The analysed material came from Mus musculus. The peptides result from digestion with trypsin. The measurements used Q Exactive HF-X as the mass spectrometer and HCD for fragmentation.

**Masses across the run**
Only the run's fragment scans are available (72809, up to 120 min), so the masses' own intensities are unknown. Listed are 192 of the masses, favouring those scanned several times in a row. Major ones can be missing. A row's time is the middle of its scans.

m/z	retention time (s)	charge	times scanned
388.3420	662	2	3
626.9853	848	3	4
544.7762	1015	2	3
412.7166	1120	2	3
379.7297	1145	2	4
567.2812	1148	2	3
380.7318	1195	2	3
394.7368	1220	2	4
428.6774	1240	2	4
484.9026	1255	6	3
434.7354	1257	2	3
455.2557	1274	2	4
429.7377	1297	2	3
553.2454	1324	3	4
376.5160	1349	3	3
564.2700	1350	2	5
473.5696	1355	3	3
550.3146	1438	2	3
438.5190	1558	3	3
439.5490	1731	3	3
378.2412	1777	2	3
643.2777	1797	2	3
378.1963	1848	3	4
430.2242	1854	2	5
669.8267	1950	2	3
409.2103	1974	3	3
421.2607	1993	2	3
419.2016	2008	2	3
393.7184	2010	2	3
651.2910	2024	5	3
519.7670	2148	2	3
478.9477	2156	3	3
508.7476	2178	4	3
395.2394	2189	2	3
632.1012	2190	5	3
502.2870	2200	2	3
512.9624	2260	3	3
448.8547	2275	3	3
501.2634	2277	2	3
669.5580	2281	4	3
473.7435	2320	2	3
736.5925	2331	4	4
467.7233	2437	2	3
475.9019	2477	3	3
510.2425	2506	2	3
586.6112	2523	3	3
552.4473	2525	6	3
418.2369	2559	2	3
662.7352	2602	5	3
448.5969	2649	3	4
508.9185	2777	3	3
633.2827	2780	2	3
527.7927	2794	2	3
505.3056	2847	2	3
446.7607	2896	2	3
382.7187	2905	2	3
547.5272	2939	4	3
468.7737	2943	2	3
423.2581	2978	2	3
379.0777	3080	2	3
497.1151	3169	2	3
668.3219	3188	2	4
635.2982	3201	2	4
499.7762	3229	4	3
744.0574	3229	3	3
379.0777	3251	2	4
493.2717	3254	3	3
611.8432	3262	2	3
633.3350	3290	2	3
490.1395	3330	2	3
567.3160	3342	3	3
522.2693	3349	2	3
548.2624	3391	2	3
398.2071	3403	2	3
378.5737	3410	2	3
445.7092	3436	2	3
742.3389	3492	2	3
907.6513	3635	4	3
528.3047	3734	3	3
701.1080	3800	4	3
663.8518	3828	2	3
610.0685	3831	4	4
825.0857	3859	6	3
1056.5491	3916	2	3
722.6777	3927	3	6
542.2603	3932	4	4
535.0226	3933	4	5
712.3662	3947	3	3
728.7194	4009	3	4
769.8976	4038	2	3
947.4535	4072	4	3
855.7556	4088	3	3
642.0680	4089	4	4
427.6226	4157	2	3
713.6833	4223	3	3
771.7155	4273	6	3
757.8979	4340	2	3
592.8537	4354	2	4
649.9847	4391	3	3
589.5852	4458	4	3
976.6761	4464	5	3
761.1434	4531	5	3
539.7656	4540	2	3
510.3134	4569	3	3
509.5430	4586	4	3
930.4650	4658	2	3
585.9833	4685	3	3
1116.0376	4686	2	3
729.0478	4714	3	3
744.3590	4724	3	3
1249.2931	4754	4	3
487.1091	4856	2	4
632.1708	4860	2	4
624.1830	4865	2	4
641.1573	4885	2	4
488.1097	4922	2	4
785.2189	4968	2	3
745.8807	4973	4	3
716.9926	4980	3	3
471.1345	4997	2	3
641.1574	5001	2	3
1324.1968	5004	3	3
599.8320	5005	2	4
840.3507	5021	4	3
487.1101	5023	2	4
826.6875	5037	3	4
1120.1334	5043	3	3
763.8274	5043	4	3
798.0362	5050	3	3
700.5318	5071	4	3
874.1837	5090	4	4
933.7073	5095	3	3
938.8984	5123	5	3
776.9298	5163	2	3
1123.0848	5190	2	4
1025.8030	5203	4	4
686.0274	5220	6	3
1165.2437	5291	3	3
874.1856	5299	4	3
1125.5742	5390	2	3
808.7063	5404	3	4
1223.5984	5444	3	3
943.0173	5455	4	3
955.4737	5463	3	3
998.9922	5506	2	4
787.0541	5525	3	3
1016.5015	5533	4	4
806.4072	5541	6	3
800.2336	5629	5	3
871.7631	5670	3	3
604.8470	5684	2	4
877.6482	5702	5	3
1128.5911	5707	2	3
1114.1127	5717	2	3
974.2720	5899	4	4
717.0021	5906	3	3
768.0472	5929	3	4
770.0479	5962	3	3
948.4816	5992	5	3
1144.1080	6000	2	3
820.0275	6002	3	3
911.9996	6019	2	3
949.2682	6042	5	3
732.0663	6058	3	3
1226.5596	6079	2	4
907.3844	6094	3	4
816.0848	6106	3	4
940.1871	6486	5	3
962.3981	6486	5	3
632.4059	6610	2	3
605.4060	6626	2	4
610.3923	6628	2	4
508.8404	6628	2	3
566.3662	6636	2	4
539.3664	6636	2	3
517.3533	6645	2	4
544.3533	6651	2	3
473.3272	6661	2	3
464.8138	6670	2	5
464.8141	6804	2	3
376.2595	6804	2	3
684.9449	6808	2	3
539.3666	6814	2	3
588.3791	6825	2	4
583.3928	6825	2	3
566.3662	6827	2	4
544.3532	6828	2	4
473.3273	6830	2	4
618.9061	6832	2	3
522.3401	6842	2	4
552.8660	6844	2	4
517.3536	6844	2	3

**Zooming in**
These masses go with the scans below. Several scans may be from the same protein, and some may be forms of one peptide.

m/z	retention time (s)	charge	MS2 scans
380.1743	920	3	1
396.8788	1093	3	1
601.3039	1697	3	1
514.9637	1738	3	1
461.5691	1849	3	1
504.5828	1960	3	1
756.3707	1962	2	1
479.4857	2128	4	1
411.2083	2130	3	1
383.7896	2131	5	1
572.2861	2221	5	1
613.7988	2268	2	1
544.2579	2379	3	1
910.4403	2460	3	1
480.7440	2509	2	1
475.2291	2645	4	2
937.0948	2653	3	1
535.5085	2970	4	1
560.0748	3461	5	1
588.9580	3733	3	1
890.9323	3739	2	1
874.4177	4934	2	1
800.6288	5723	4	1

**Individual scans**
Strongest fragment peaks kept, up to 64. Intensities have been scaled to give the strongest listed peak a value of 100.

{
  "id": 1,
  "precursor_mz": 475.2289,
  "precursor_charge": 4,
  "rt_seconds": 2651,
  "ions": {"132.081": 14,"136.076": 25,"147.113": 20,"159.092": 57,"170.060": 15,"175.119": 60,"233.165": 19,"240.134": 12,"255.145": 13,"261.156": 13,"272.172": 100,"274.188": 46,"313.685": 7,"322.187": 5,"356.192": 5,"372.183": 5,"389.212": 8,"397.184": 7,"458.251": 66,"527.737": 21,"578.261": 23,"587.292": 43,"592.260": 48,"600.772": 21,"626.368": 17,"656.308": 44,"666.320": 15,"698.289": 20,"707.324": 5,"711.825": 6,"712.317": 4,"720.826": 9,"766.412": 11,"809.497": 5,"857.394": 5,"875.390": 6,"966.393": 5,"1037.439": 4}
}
Sequences that fit:
  [Gln->pyro-Glu]-QREWDREAEKEWPR - 0.99
Matched peaks:
272.172 → y(2)
458.251 → y(3)
175.119 → y(1)
159.092 → imm W
592.260 → b(9)^2
656.308 → b(10)^2
587.292 → y(4)
527.737 → b(8)^2
698.289 → b(5)
255.145 → y(2)-17
720.826 → b(11)^2
397.184 → b(3)
711.825 → b(11)-18^2
712.317 → b(11)-17^2
1037.439 → b(8)-17

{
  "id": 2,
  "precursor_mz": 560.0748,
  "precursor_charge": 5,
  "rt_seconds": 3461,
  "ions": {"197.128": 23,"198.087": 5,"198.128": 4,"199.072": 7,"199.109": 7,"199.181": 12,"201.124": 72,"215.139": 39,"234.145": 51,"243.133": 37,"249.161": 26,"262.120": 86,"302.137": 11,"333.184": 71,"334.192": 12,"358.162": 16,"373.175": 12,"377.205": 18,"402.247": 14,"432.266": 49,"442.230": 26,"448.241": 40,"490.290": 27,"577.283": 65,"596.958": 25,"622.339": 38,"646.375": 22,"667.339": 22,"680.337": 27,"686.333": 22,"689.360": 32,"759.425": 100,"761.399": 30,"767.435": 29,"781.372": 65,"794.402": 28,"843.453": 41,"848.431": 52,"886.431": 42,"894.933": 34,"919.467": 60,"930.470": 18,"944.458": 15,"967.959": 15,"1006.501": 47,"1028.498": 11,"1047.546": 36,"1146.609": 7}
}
Sequences that fit:
  DSVALDKERMDRDLGSVQGFEDVSK - 0.90
Matched peaks:
781.372 → y(7)
577.283 → y(5)
234.145 → y(2)
886.431 → b(16)-17^2
448.241 → y(4)
894.933 → b(16)^2
596.958 → b(16)^3
944.458 → b(17)^2
373.175 → b(4)
302.137 → b(3)
1028.498 → b(19)-17^2

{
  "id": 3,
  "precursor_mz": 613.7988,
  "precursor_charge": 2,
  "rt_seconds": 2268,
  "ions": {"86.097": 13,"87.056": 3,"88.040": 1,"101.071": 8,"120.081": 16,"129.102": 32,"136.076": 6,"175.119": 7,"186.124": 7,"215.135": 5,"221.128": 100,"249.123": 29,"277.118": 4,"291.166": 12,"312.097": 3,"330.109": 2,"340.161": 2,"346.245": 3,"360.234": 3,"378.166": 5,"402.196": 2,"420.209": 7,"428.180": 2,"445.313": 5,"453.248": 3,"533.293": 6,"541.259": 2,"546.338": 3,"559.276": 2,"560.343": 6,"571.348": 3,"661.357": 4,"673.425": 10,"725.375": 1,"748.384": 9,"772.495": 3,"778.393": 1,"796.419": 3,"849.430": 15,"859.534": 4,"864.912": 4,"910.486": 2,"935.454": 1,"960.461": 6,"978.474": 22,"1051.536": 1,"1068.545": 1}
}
Sequences that fit:
  TFETSQLESGK - 0.99
Matched peaks:
221.128 → a(2)
129.102 → y(1)-18
249.123 → b(2)
978.474 → y(9)
120.081 → imm F
849.430 → y(8)
86.097 → imm L/I
291.166 → y(3)
748.384 → y(7)
101.071 → imm Q
186.124 → y(2)-18
420.209 → y(4)
960.461 → y(9)-18
533.293 → y(5)
378.166 → b(3)
661.357 → y(6)
277.118 → FE internal
402.196 → y(4)-18

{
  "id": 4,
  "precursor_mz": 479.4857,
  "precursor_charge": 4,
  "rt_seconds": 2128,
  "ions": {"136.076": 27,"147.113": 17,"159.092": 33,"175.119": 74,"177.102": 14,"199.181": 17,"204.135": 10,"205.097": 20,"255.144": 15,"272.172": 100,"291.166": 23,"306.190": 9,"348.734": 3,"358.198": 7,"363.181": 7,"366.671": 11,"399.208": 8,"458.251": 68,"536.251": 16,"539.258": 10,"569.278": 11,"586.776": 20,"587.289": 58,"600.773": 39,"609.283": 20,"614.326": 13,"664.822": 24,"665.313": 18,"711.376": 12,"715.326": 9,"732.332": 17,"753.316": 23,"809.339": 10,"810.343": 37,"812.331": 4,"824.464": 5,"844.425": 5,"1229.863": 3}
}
Relative to scan 1, this peptide measures about 17.03 Da heavier. Shared peaks include scan 1's y(1), y(2), y(3) and y(4). Shifted by that mass, divided by the ion's charge: scan 1's b(8)^2 to 536.251, b(9)^2 to 600.773, b(10)^2 to 664.822.
Sequences that fit:
  QREWDREAEKEWPR - 0.99
Matched peaks:
272.172 → y(2)
175.119 → y(1)
458.251 → y(3)
587.289 → y(4)
600.773 → b(9)^2
159.092 → imm W
664.822 → b(10)^2
536.251 → b(8)^2
255.144 → y(2)-17
569.278 → y(4)-18
358.198 → y(5)^2
844.425 → y(6)

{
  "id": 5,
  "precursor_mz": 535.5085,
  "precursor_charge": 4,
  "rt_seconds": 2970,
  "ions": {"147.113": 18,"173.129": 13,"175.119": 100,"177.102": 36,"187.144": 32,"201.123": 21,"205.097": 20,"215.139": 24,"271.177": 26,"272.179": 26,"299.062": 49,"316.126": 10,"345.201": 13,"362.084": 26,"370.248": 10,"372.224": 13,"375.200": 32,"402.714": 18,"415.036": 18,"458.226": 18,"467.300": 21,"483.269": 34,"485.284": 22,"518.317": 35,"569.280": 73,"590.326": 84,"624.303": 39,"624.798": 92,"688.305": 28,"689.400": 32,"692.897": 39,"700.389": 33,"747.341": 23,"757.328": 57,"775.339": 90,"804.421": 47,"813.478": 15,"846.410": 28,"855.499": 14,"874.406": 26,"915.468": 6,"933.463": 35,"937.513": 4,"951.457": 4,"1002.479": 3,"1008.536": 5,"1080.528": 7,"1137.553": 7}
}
Sequences that fit:
  MDRDLGSVQGFEDVSKAER - 0.99
Matched peaks:
175.119 → y(1)
624.798 → y(11)-17^2
775.339 → b(7)
590.326 → y(5)
569.280 → y(10)^2
757.328 → b(7)-18
804.421 → y(7)
624.303 → y(11)-18^2
177.102 → GF-28 internal
933.463 → y(8)
375.200 → y(3)
689.400 → y(6)
688.305 → b(6)
846.410 → a(8)
874.406 → b(8)
747.341 → a(7)
485.284 → y(4)-18
205.097 → GF internal
458.226 → y(8)-18^2
402.714 → y(7)^2
345.201 → y(6)^2
1137.553 → y(10)
1080.528 → y(9)

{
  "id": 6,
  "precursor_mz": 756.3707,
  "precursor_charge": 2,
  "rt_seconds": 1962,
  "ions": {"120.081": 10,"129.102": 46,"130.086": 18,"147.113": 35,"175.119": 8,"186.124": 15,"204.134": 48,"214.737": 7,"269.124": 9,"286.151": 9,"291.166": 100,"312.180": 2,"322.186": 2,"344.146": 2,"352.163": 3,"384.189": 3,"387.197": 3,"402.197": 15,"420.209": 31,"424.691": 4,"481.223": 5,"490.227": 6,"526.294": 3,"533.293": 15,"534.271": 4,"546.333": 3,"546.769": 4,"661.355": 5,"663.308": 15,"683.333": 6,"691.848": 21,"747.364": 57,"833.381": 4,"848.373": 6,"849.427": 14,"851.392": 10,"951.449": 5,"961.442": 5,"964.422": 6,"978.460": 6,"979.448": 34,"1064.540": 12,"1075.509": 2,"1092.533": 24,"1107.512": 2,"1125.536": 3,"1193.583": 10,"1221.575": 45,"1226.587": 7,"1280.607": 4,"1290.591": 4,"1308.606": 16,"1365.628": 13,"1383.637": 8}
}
Compared with scan 3, the neutral mass is about 285.14 Da heavier. Shared peaks include that scan's y(3), y(4), y(5), y(6) and y(8). Moved by the same mass: that scan's b(2) to 534.271 (b(4) here), b(3) to 663.308 (b(5) here).
Sequences that fit:
  ERTFETSQLESGK - 0.99
Matched peaks:
291.166 → y(3)
747.364 → precursor-18^2
204.134 → y(2)
129.102 → y(1)-18
1221.575 → b(10)
147.113 → y(1)
979.448 → b(8)
420.209 → y(4)
1092.533 → b(9)
691.848 → y(12)^2
130.086 → y(1)-17
1308.606 → b(11)
663.308 → b(5)
402.197 → y(4)-18
533.293 → y(5)
186.124 → y(2)-18
849.427 → y(8)
1365.628 → b(12)
1064.540 → a(9)
1193.583 → a(10)
851.392 → b(7)
120.081 → imm F
286.151 → b(2)
269.124 → b(2)-17
1226.587 → y(11)
490.227 → b(8)^2
683.333 → y(12)-17^2
481.223 → b(8)-18^2
661.355 → y(6)
951.449 → a(8)
961.442 → b(8)-18
534.271 → b(4)
833.381 → b(7)-18
1280.607 → a(11)
546.769 → b(9)^2
1290.591 → b(11)-18
1125.536 → y(10)
387.197 → b(3)
1075.509 → b(9)-17

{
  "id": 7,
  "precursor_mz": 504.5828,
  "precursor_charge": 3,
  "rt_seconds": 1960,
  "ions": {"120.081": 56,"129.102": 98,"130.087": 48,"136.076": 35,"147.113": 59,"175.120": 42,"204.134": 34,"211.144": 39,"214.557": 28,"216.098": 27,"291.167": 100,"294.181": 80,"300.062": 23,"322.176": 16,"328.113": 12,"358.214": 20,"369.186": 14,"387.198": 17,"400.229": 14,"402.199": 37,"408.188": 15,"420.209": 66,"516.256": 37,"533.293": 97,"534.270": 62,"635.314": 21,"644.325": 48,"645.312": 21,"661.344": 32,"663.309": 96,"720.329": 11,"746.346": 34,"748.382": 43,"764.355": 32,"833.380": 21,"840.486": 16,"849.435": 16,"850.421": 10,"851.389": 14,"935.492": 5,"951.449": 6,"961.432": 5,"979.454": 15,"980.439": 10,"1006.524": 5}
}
Same neutral mass as scan 6, at another charge and at about the same time. Recurring here: that scan's b(8), y(1), y(2), y(3), y(4), y(5), y(6) and y(8).
Sequences that fit:
  ERTFETSQLESGK - 0.99
Matched peaks:
291.167 → y(3)
129.102 → y(1)-18
533.293 → y(5)
663.309 → b(5)
420.209 → y(4)
534.270 → b(4)
147.113 → y(1)
120.081 → imm F
130.087 → y(1)-17
644.325 → y(6)-17
748.382 → y(7)
516.256 → b(4)-18
402.199 → y(4)-18
746.346 → b(6)-18
204.134 → y(2)
764.355 → b(6)
661.344 → y(6)
216.098 → SQ internal
635.314 → a(5)
833.380 → b(7)-18
387.198 → b(3)
322.176 → y(6)-18^2
849.435 → y(8)
979.454 → b(8)
851.389 → b(7)
369.186 → b(3)-18
951.449 → a(8)
961.432 → b(8)-18

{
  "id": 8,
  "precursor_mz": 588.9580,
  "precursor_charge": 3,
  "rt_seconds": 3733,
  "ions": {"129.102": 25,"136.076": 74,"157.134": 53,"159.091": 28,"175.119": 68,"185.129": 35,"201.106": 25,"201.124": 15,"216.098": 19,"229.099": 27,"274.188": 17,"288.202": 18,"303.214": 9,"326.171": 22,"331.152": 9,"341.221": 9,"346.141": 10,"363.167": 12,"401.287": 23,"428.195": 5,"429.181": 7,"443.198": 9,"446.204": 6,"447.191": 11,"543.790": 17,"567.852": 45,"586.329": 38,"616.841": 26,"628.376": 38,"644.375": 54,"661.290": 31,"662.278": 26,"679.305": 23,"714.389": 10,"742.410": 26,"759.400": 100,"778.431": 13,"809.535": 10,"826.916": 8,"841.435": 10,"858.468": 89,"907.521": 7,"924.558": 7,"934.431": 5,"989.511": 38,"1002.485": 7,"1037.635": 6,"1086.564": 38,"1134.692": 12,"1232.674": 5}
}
Sequences that fit:
  QAYTNTPMVDNELLR - 0.99
Matched peaks:
759.400 → y(6)
858.468 → y(7)
136.076 → imm Y
175.119 → y(1)
644.375 → y(5)
1086.564 → y(9)
989.511 → y(8)
661.290 → b(6)-18
229.099 → PM internal
662.278 → b(6)-17
201.106 → PM-28 internal
679.305 → b(6)
401.287 → y(3)
216.098 → TN internal
288.202 → y(2)
543.790 → y(9)^2
363.167 → b(3)
447.191 → b(4)-17
346.141 → b(3)-17
841.435 → y(7)-17
443.198 → PMVD internal
446.204 → b(4)-18

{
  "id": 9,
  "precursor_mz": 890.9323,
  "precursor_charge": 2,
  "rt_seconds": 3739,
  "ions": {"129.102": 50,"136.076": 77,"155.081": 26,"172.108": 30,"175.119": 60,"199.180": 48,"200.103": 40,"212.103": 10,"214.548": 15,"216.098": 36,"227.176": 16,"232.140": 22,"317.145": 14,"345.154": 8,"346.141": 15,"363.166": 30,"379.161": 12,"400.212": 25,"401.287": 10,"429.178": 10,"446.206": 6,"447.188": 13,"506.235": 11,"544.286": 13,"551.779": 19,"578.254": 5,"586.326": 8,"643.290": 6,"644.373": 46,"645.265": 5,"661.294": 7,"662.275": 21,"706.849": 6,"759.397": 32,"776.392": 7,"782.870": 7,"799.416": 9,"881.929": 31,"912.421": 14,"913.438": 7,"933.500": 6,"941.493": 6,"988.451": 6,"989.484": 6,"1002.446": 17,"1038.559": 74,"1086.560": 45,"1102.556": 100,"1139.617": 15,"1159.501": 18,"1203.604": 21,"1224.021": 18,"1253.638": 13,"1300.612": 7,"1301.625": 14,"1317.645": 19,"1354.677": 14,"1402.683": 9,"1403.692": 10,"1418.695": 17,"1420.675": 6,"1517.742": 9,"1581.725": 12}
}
Compared with scan 8, the neutral mass is about 16.00 Da heavier. Shared peaks include that scan's b(3), y(1), y(3), y(5) and y(6). Shifted by that mass, divided by the ion's charge: scan 8's y(9) to 1102.556, y(9)^2 to 551.779.
Sequences that fit:
  QAYTNTPM[Oxidation]VDNELLR - 0.99
Matched peaks:
1102.556 → y(9)
136.076 → imm Y
1038.559 → y(9)-64
175.119 → y(1)
199.180 → LL-28 internal
644.373 → y(5)
200.103 → b(2)
216.098 → TN internal
759.397 → y(6)
881.929 → precursor-18^2
172.108 → a(2)
363.166 → b(3)
662.275 → b(6)-17
1203.604 → y(10)
1317.645 → y(11)
551.779 → y(9)^2
1418.695 → y(12)
227.176 → LL internal
346.141 → b(3)-17
317.145 → TNT internal
447.188 → b(4)-17
379.161 → YTN internal
401.287 → y(3)
345.154 → b(3)-18
782.870 → y(13)-17^2
661.294 → b(6)-18
1300.612 → y(11)-17
446.206 → b(4)-18
578.254 → b(5)

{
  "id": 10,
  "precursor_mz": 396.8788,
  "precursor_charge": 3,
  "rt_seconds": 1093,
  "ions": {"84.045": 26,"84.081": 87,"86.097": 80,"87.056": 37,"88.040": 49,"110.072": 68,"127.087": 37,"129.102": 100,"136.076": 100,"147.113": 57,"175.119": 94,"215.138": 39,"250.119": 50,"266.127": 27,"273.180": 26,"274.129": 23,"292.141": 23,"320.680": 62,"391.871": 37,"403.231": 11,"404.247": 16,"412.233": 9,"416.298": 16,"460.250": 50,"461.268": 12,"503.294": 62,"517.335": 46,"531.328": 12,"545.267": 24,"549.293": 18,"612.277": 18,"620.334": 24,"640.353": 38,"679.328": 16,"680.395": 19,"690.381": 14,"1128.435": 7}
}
Sequences that fit:
  KKEEDVGVER - 0.90
Matched peaks:
129.102 → b(2)^2
175.119 → y(1)
84.081 → imm K-17
460.250 → y(4)
88.040 → imm D
84.045 → imm E-18
403.231 → y(3)

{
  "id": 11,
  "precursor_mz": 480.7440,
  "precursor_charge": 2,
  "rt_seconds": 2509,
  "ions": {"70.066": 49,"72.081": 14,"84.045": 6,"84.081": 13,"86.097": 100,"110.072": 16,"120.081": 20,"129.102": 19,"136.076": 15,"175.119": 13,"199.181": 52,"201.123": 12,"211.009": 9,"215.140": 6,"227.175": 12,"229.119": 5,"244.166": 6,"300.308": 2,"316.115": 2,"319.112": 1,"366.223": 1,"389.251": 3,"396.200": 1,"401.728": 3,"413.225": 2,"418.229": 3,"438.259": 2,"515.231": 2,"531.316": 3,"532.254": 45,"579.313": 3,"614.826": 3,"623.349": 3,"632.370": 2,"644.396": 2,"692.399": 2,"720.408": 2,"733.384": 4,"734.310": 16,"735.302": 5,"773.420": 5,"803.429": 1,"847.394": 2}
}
Sequences that fit:
  LISDPMER - 0.90
Matched peaks:
86.097 → imm L/I
199.181 → a(2)
70.066 → imm P
532.254 → y(4)
734.310 → y(6)
175.119 → y(1)
201.123 → IS internal
227.175 → b(2)
84.045 → imm E-18
847.394 → y(7)
515.231 → y(4)-17

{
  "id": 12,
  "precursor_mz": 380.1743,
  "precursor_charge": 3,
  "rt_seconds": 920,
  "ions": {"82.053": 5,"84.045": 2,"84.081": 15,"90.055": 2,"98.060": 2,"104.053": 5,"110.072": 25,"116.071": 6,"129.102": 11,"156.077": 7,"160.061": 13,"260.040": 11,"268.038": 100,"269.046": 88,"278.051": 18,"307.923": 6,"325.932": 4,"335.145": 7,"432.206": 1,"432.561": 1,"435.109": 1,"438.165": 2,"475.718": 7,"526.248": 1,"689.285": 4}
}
Sequences that fit:
  STSSDRQDSR - 0.80
  something else - 0.20
Matched peaks:
475.718 → y(8)^2
84.045 → imm Q-17
526.248 → y(9)^2
432.206 → y(7)^2

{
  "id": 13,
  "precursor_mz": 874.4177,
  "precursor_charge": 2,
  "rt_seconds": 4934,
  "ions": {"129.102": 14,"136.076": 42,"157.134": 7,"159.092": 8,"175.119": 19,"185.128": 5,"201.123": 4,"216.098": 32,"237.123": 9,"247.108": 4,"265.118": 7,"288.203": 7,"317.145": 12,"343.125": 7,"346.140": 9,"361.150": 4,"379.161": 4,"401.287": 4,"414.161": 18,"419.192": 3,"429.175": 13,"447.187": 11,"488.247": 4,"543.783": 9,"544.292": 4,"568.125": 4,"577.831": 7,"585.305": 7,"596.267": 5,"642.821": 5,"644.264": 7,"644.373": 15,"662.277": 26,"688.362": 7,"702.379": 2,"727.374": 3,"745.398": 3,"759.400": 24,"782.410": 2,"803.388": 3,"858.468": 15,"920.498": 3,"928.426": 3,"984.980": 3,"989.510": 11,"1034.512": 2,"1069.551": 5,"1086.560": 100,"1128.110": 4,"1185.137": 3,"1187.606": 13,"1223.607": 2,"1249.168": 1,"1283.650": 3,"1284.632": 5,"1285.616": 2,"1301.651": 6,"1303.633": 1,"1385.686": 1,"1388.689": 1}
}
Compared with scan 8, the neutral mass is about 17.03 Da lighter. Recurring here: that scan's y(2), y(3), y(5), y(6), y(7), y(8), y(9) and y(9)^2. Moved by the same mass: scan 8's b(3) to 346.140, b(6) to 662.277.
Sequences that fit:
  [Gln->pyro-Glu]-QAYTNTPMVDNELLR - 0.99
Matched peaks:
1086.560 → y(9)
136.076 → imm Y
216.098 → TN internal
662.277 → b(6)
759.400 → y(6)
175.119 → y(1)
644.373 → y(5)
858.468 → y(7)
1187.606 → y(10)
429.175 → b(4)-18
317.145 → TNT internal
447.187 → b(4)
989.510 → y(8)
346.140 → b(3)
237.123 → YT-28 internal
543.783 → y(9)^2
288.203 → y(2)
644.264 → b(6)-18
265.118 → YT internal
585.305 → y(10)-18^2
1301.651 → y(11)
642.821 → y(11)-17^2
1284.632 → y(11)-17
247.108 → YT-18 internal
401.287 → y(3)
379.161 → YTN internal
361.150 → YTN-18 internal
1283.650 → y(11)-18
419.192 → a(4)

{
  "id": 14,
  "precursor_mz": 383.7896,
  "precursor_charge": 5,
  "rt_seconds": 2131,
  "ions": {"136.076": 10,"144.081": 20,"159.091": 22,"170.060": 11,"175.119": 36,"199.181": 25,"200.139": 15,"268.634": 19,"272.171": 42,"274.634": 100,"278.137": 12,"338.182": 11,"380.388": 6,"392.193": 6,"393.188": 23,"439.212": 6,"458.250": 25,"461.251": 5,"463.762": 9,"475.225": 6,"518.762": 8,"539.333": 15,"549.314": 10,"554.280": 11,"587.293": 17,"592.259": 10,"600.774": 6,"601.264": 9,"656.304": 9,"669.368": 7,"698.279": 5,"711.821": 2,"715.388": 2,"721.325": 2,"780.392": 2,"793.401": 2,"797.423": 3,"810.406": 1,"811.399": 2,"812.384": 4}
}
Same neutral mass as scan 4, at another charge and at about the same time. Recurring here: scan 4's b(9)^2, y(1), y(2), y(3) and y(4).
Sequences that fit:
  QREWDREAEKEWPR - 0.90
Matched peaks:
272.171 → y(2)
175.119 → y(1)
458.250 → y(3)
159.091 → imm W
587.293 → y(4)
592.259 → b(9)-17^2
656.304 → b(10)-17^2
380.388 → precursor-17^5
600.774 → b(9)^2
715.388 → y(5)

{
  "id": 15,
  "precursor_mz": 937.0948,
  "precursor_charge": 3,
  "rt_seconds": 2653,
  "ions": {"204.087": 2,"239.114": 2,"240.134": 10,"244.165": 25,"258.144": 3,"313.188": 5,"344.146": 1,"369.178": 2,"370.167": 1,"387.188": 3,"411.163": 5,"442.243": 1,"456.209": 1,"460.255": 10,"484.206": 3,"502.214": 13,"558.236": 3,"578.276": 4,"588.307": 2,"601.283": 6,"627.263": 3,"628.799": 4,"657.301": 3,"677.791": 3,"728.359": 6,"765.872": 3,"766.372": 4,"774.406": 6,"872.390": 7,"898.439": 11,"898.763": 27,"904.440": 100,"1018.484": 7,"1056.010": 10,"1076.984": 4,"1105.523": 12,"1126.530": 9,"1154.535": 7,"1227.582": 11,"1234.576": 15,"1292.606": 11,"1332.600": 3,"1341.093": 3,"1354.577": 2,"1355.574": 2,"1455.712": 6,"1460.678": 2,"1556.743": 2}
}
Sequences that fit:
  KEEDVGVERGNLETHEDSQVFS[Phospho]PK - 0.99
Matched peaks:
904.440 → precursor-98^3
244.165 → y(2)
1234.576 → b(22)-98^2
502.214 → b(4)
1227.582 → y(22)-98^2
1056.010 → y(19)-98^2
240.134 → b(2)-18
460.255 → y(4)-98
1126.530 → b(20)^2
872.390 → y(7)
1154.535 → y(20)^2
1018.484 → y(9)-98
728.359 → b(13)^2
774.406 → y(7)-98
601.283 → b(5)
1455.712 → b(13)
411.163 → y(3)
313.188 → y(3)-98
578.276 → y(10)-98^2
628.799 → y(11)-98^2
1076.984 → b(19)^2
627.263 → y(10)^2
677.791 → y(11)^2
258.144 → b(2)
657.301 → y(5)
484.206 → b(4)-18
387.188 → b(3)
558.236 → y(4)
1341.093 → y(23)^2
1355.574 → y(11) iso1
1556.743 → b(14)
1354.577 → y(11)
369.178 → b(3)-18
239.114 → TH internal
442.243 → GVER internal
344.146 → EDV internal
370.167 → b(3)-17

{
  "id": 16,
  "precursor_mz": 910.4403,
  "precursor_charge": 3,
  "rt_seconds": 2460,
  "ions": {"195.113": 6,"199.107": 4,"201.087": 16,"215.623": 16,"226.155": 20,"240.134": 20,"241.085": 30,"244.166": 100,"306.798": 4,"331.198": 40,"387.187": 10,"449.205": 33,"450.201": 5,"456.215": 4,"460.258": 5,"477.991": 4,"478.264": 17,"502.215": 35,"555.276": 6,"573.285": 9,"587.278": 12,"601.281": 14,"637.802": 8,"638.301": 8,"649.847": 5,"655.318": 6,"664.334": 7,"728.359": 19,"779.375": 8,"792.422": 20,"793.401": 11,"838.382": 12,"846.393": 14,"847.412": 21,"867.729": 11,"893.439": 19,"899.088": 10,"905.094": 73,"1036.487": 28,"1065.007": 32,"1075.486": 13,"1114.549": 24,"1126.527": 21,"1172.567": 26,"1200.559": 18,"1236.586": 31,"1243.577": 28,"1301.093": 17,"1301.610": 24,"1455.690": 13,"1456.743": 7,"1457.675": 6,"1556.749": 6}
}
Relative to scan 15, this peptide measures about 79.96 Da lighter. Shared peaks include that scan's b(3), b(4), b(5), b(13), b(13)^2, b(14), b(20)^2 and y(2). Shifted by that mass, divided by the ion's charge: that scan's y(3) to 331.198, y(4) to 478.264, y(7) to 792.422, y(10)^2 to 587.278, y(11)^2 to 637.802.
Sequences that fit:
  KEEDVGVERGNLETHEDSQVFSPK - 0.99
Matched peaks:
244.166 → y(2)
331.198 → y(3)
502.215 → b(4)
1065.007 → y(19)^2
1236.586 → y(22)^2
1036.487 → y(9)
1243.577 → b(22)^2
1114.549 → y(20)^2
1126.527 → b(20)^2
847.412 → b(15)^2
226.155 → y(2)-18
240.134 → b(2)-18
792.422 → y(7)
728.359 → b(13)^2
1301.093 → y(23)^2
478.264 → y(4)
601.281 → b(5)
1455.690 → b(13)
587.278 → y(10)^2
387.187 → b(3)
573.285 → a(5)
637.802 → y(11)^2
638.301 → y(11)^2 iso1
1556.749 → b(14)
655.318 → b(12)-17^2
460.258 → y(4)-18

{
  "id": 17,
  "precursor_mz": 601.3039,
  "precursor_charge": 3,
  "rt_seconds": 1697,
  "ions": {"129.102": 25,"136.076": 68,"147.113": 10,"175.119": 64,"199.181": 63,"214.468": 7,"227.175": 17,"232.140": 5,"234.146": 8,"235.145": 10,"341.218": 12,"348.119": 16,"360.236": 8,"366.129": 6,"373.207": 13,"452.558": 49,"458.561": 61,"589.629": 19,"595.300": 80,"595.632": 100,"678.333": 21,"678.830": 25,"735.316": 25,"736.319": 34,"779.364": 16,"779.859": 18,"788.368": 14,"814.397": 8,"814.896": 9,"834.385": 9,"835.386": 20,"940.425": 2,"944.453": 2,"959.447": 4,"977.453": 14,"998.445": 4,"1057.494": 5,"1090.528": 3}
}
Sequences that fit:
  LISDPMERDRERER - 0.50
  something else - 0.50
Matched peaks:
595.632 → precursor-17^3
595.300 → precursor-18^3
175.119 → y(1)
199.181 → a(2)
678.830 → y(10)-17^2
678.333 → y(10)-18^2
779.859 → y(12)-17^2
227.175 → b(2)
779.364 → y(12)-18^2
788.368 → y(12)^2
373.207 → y(5)^2
814.896 → b(13)^2 iso1
814.397 → b(13)^2
1057.494 → b(9)

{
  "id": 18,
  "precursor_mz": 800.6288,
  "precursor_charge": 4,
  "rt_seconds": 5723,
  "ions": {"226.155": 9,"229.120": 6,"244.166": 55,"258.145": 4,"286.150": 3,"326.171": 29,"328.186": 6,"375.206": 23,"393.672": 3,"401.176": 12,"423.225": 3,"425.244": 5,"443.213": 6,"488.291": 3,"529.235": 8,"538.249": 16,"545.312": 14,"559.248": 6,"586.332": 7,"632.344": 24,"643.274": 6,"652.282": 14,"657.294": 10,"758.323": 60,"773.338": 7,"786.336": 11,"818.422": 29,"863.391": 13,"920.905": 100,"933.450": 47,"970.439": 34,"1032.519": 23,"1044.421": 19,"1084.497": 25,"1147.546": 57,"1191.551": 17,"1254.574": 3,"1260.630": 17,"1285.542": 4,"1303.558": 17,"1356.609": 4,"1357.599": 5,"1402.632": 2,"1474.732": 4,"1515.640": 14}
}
Sequences that fit:
  REDQQEEEKMPDPLDVIDVDWSGLMPK - 0.99
Matched peaks:
920.905 → b(15)^2
758.323 → b(12)^2
1147.546 → y(10)
244.166 → y(2)
933.450 → y(8)
970.439 → b(16)^2
818.422 → y(7)
326.171 → DPL internal
1084.497 → b(18)^2
632.344 → y(6)
1032.519 → y(9)
375.206 → y(3)
1044.421 → b(8)
1260.630 → y(11)
1303.558 → b(10)
1191.551 → b(20)^2
538.249 → PDPLD internal
545.312 → y(5)
652.282 → b(10)^2
1515.640 → b(12)
863.391 → b(14)^2
401.176 → b(3)
786.336 → b(6)
657.294 → b(5)
226.155 → y(2)-18
529.235 → b(4)
328.186 → LDV internal
443.213 → DVID internal
229.120 → LD internal
643.274 → b(10)-18^2
1474.732 → y(13)
1356.609 → b(23)^2
258.145 → EK internal
1285.542 → b(10)-18
393.672 → b(6)^2
488.291 → y(4)
423.225 → PDPL internal
286.150 → b(2)

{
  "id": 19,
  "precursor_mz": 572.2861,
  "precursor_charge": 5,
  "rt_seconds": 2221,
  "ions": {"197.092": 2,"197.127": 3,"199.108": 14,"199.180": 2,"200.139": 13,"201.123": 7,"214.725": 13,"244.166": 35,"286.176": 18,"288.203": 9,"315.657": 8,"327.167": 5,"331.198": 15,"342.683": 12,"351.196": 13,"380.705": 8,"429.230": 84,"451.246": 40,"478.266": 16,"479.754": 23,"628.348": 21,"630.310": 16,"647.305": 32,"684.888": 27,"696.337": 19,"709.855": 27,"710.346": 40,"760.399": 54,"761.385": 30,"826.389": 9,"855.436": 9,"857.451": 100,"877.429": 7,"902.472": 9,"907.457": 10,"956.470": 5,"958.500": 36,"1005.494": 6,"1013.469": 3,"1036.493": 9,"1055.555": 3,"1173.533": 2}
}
Relative to scan 16, this peptide measures about 128.10 Da heavier. The peaks in common include that scan's y(2), y(3), y(4) and y(9). Shifted by that mass: scan 16's b(4) to 630.310 (b(5) here).
Sequences that fit:
  KKEEDVGVERGNLETHEDSQVFSPK - 0.90
Matched peaks:
710.346 → y(19)^3
244.166 → y(2)
478.266 → y(4)
630.310 → b(5)
331.198 → y(3)
907.457 → y(8)
1036.493 → y(9)
315.657 → b(5)^2
Probable second peptide in the scan: AITPPQQPYK, charge 2, m/z 571.81; its peaks: b(3) 286.176, y(6) 760.399, y(7) 857.451, y(8) 958.500

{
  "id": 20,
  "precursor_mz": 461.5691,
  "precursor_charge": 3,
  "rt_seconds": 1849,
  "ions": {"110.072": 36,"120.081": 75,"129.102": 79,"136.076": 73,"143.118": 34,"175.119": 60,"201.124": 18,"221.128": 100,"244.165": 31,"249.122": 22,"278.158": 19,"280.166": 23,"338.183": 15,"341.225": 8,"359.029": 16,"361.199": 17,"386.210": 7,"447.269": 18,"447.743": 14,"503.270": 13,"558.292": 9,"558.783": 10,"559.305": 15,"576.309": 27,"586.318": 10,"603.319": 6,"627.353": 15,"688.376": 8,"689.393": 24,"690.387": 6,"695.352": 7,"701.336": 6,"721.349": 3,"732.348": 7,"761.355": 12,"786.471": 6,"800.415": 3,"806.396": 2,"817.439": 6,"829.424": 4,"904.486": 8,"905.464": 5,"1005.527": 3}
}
Against scan 3, the neutral mass is about 156.10 Da heavier. Shared peaks include that scan's b(2). Shifted by that mass: scan 3's y(3) to 447.269 (y(4) here), y(4) to 576.309 (y(5) here), y(5) to 689.393 (y(6) here), y(7) to 904.486 (y(8) here), y(8) to 1005.527 (y(9) here).
Sequences that fit:
  TFETSQLESGKR - 0.99
Matched peaks:
221.128 → a(2)
120.081 → imm F
175.119 → y(1)
576.309 → y(5)
689.393 → y(6)
249.122 → b(2)
447.269 → y(4)
503.270 → y(9)^2
558.783 → y(10)-18^2
558.292 → y(5)-18
904.486 → y(8)
817.439 → y(7)
1005.527 → y(9)
800.415 → y(7)-17

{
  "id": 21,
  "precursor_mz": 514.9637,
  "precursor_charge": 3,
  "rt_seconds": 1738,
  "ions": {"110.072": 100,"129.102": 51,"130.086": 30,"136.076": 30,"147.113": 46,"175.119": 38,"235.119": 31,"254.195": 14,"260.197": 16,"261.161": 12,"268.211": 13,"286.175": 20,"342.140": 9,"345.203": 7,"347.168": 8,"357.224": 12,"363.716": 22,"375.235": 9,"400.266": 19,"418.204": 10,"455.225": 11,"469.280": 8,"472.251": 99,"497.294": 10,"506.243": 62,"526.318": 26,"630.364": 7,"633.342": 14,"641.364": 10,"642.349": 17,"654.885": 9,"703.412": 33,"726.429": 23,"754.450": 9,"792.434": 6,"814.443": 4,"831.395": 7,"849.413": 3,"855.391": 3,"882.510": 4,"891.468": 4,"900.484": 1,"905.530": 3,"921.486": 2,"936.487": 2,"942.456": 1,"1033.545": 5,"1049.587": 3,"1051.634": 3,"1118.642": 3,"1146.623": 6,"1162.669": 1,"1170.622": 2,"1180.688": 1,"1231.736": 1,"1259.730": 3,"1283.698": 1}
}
Sequences that fit:
  HPKEPREPGAALLK - 0.99
Matched peaks:
110.072 → imm H
129.102 → y(1)-18
147.113 → y(1)
703.412 → y(13)^2
235.119 → b(2)
130.086 → y(1)-17
526.318 → y(10)^2
642.349 → b(12)^2
260.197 → y(2)
633.342 → b(12)-18^2
654.885 → y(12)^2
469.280 → y(9)-17^2
345.203 → b(3)-18
1051.634 → y(10)
1162.669 → y(11)-18
1283.698 → b(12)

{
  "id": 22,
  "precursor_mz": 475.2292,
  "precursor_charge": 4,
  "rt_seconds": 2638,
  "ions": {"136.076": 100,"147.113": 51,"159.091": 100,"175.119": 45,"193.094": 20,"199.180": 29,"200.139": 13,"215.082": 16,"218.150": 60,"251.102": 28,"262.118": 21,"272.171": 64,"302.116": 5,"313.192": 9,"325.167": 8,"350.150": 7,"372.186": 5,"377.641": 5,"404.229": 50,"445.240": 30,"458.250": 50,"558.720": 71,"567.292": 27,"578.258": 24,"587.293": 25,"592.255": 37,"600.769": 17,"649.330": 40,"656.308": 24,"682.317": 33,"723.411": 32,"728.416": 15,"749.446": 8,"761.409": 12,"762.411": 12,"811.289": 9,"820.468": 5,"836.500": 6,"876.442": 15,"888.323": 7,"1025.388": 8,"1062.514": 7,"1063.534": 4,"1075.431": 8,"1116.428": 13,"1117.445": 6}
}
The same precursor as scan 1 and at about the same time. Recurring here: scan 1's b(9)^2, b(10)^2, y(1), y(2), y(3) and y(4).
Sequences that fit:
  [Gln->pyro-Glu]-QREWDREAEKEWPR - 0.90
Matched peaks:
159.091 → imm W
272.171 → y(2)
458.250 → y(3)
175.119 → y(1)
592.255 → b(9)^2
587.293 → y(4)
656.308 → b(10)^2
Probable second peptide in the scan: GTFHDDRDDGVDYWAK, charge 4, m/z 474.96; its peaks: y(1) 147.113, y(2) 218.150, y(3) 404.229, y(4) 567.292, y(5) 682.317, b(10) 1116.428

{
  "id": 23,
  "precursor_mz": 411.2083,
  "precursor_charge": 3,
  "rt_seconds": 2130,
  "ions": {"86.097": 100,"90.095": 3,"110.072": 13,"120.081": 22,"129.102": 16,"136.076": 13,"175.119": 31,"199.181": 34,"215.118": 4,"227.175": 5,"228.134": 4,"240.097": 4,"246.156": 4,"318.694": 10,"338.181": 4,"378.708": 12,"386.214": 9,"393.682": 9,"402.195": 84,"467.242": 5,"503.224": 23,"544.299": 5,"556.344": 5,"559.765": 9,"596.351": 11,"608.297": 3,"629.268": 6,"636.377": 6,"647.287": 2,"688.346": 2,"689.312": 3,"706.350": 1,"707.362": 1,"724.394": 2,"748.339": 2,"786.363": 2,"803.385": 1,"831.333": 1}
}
Relative to scan 11, this peptide measures about 271.13 Da heavier. The peaks in common include scan 11's b(2) and y(1). Moved by the same mass: scan 11's y(4) to 803.385 (y(6) here).
Sequences that fit:
  LISDPMERDR - 0.99
Matched peaks:
86.097 → imm L/I
402.195 → y(6)^2
199.181 → a(2)
175.119 → y(1)
503.224 → y(8)^2
393.682 → y(6)-17^2
559.765 → y(9)^2
629.268 → PMERD internal
227.175 → b(2)
786.363 → b(7)
803.385 → y(6)

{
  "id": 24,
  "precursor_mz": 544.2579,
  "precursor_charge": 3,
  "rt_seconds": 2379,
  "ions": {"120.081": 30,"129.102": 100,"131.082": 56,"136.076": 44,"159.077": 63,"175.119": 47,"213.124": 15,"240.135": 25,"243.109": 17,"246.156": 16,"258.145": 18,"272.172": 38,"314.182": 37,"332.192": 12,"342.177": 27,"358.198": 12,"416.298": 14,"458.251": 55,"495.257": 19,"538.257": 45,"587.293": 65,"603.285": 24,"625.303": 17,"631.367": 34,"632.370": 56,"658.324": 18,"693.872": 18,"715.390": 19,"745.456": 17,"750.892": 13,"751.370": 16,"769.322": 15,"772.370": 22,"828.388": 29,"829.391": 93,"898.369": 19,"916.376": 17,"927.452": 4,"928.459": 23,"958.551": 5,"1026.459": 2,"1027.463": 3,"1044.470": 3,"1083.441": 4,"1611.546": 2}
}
Compared with scan 14, this peptide measures about 284.16 Da lighter. The peaks in common include scan 14's y(1), y(2), y(3), y(4) and y(5).
Sequences that fit:
  EWDREAEKEWPR - 0.99
Matched peaks:
587.293 → y(4)
458.251 → y(3)
175.119 → y(1)
538.257 → precursor-18^3
272.172 → y(2)
715.390 → y(5)
898.369 → b(7)-18
658.324 → y(10)^2
916.376 → b(7)
751.370 → y(11)^2
769.322 → b(6)-18
358.198 → y(5)^2
1044.470 → b(8)
1027.463 → b(8)-18 iso1
1026.459 → b(8)-18
Probable second peptide in the scan: SAVGFEYQGK, charge 2, m/z 543.27; its peaks: b(2) 159.077, b(3) 258.145, y(3) 332.192, y(4) 495.257, y(7) 828.388, y(8) 927.452

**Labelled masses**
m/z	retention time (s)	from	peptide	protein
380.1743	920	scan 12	STSSDRQDSR (uncertain)	Zc3h13, if the peptide is right
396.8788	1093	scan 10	KKEEDVGVER	Zc3h13
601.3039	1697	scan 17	LISDPMERDRERER (uncertain)	Zc3h13, if the peptide is right
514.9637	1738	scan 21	HPKEPREPGAALLK	Zc3h13
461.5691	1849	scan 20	TFETSQLESGKR	Zc3h13
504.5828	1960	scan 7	ERTFETSQLESGK	Zc3h13
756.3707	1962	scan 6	ERTFETSQLESGK	Zc3h13
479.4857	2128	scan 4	QREWDREAEKEWPR	Zc3h13
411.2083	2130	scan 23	LISDPMERDR	Zc3h13
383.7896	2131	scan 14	QREWDREAEKEWPR	Zc3h13
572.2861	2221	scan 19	KKEEDVGVERGNLETHEDSQVFSPK	Zc3h13
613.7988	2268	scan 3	TFETSQLESGK	Zc3h13
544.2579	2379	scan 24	EWDREAEKEWPR	Zc3h13
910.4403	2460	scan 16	KEEDVGVERGNLETHEDSQVFSPK	Zc3h13
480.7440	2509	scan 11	LISDPMER	Zc3h13
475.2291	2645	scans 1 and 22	[Gln->pyro-Glu]-QREWDREAEKEWPR	Zc3h13
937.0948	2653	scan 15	KEEDVGVERGNLETHEDSQVFS[Phospho]PK	Zc3h13
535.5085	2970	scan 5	MDRDLGSVQGFEDVSKAER	Zc3h13
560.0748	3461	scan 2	DSVALDKERMDRDLGSVQGFEDVSK	Zc3h13
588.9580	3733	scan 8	QAYTNTPMVDNELLR	Zc3h13
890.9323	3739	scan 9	QAYTNTPM[Oxidation]VDNELLR	Zc3h13
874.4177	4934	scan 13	[Gln->pyro-Glu]-QAYTNTPMVDNELLR	Zc3h13
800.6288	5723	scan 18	REDQQEEEKMPDPLDVIDVDWSGLMPK	Zc3h13

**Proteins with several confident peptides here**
- Scans 1, 2, 3, 4, 5, 6, 7, 8, 9, 10, 11, 13, 14, 15, 16, 18, 19, 20, 21, 22, 23 and 24: 15 peptides of Zinc finger CCCH domain-containing protein 13 (Zc3h13, E9Q784). These scans cover residues 1047-1071, 1385-1398, 1425-1434, 1437-1450, 1469-1496, 1541-1581 and 1678-1692 of its 1729 residues. Scans 12 and 17 may belong here too.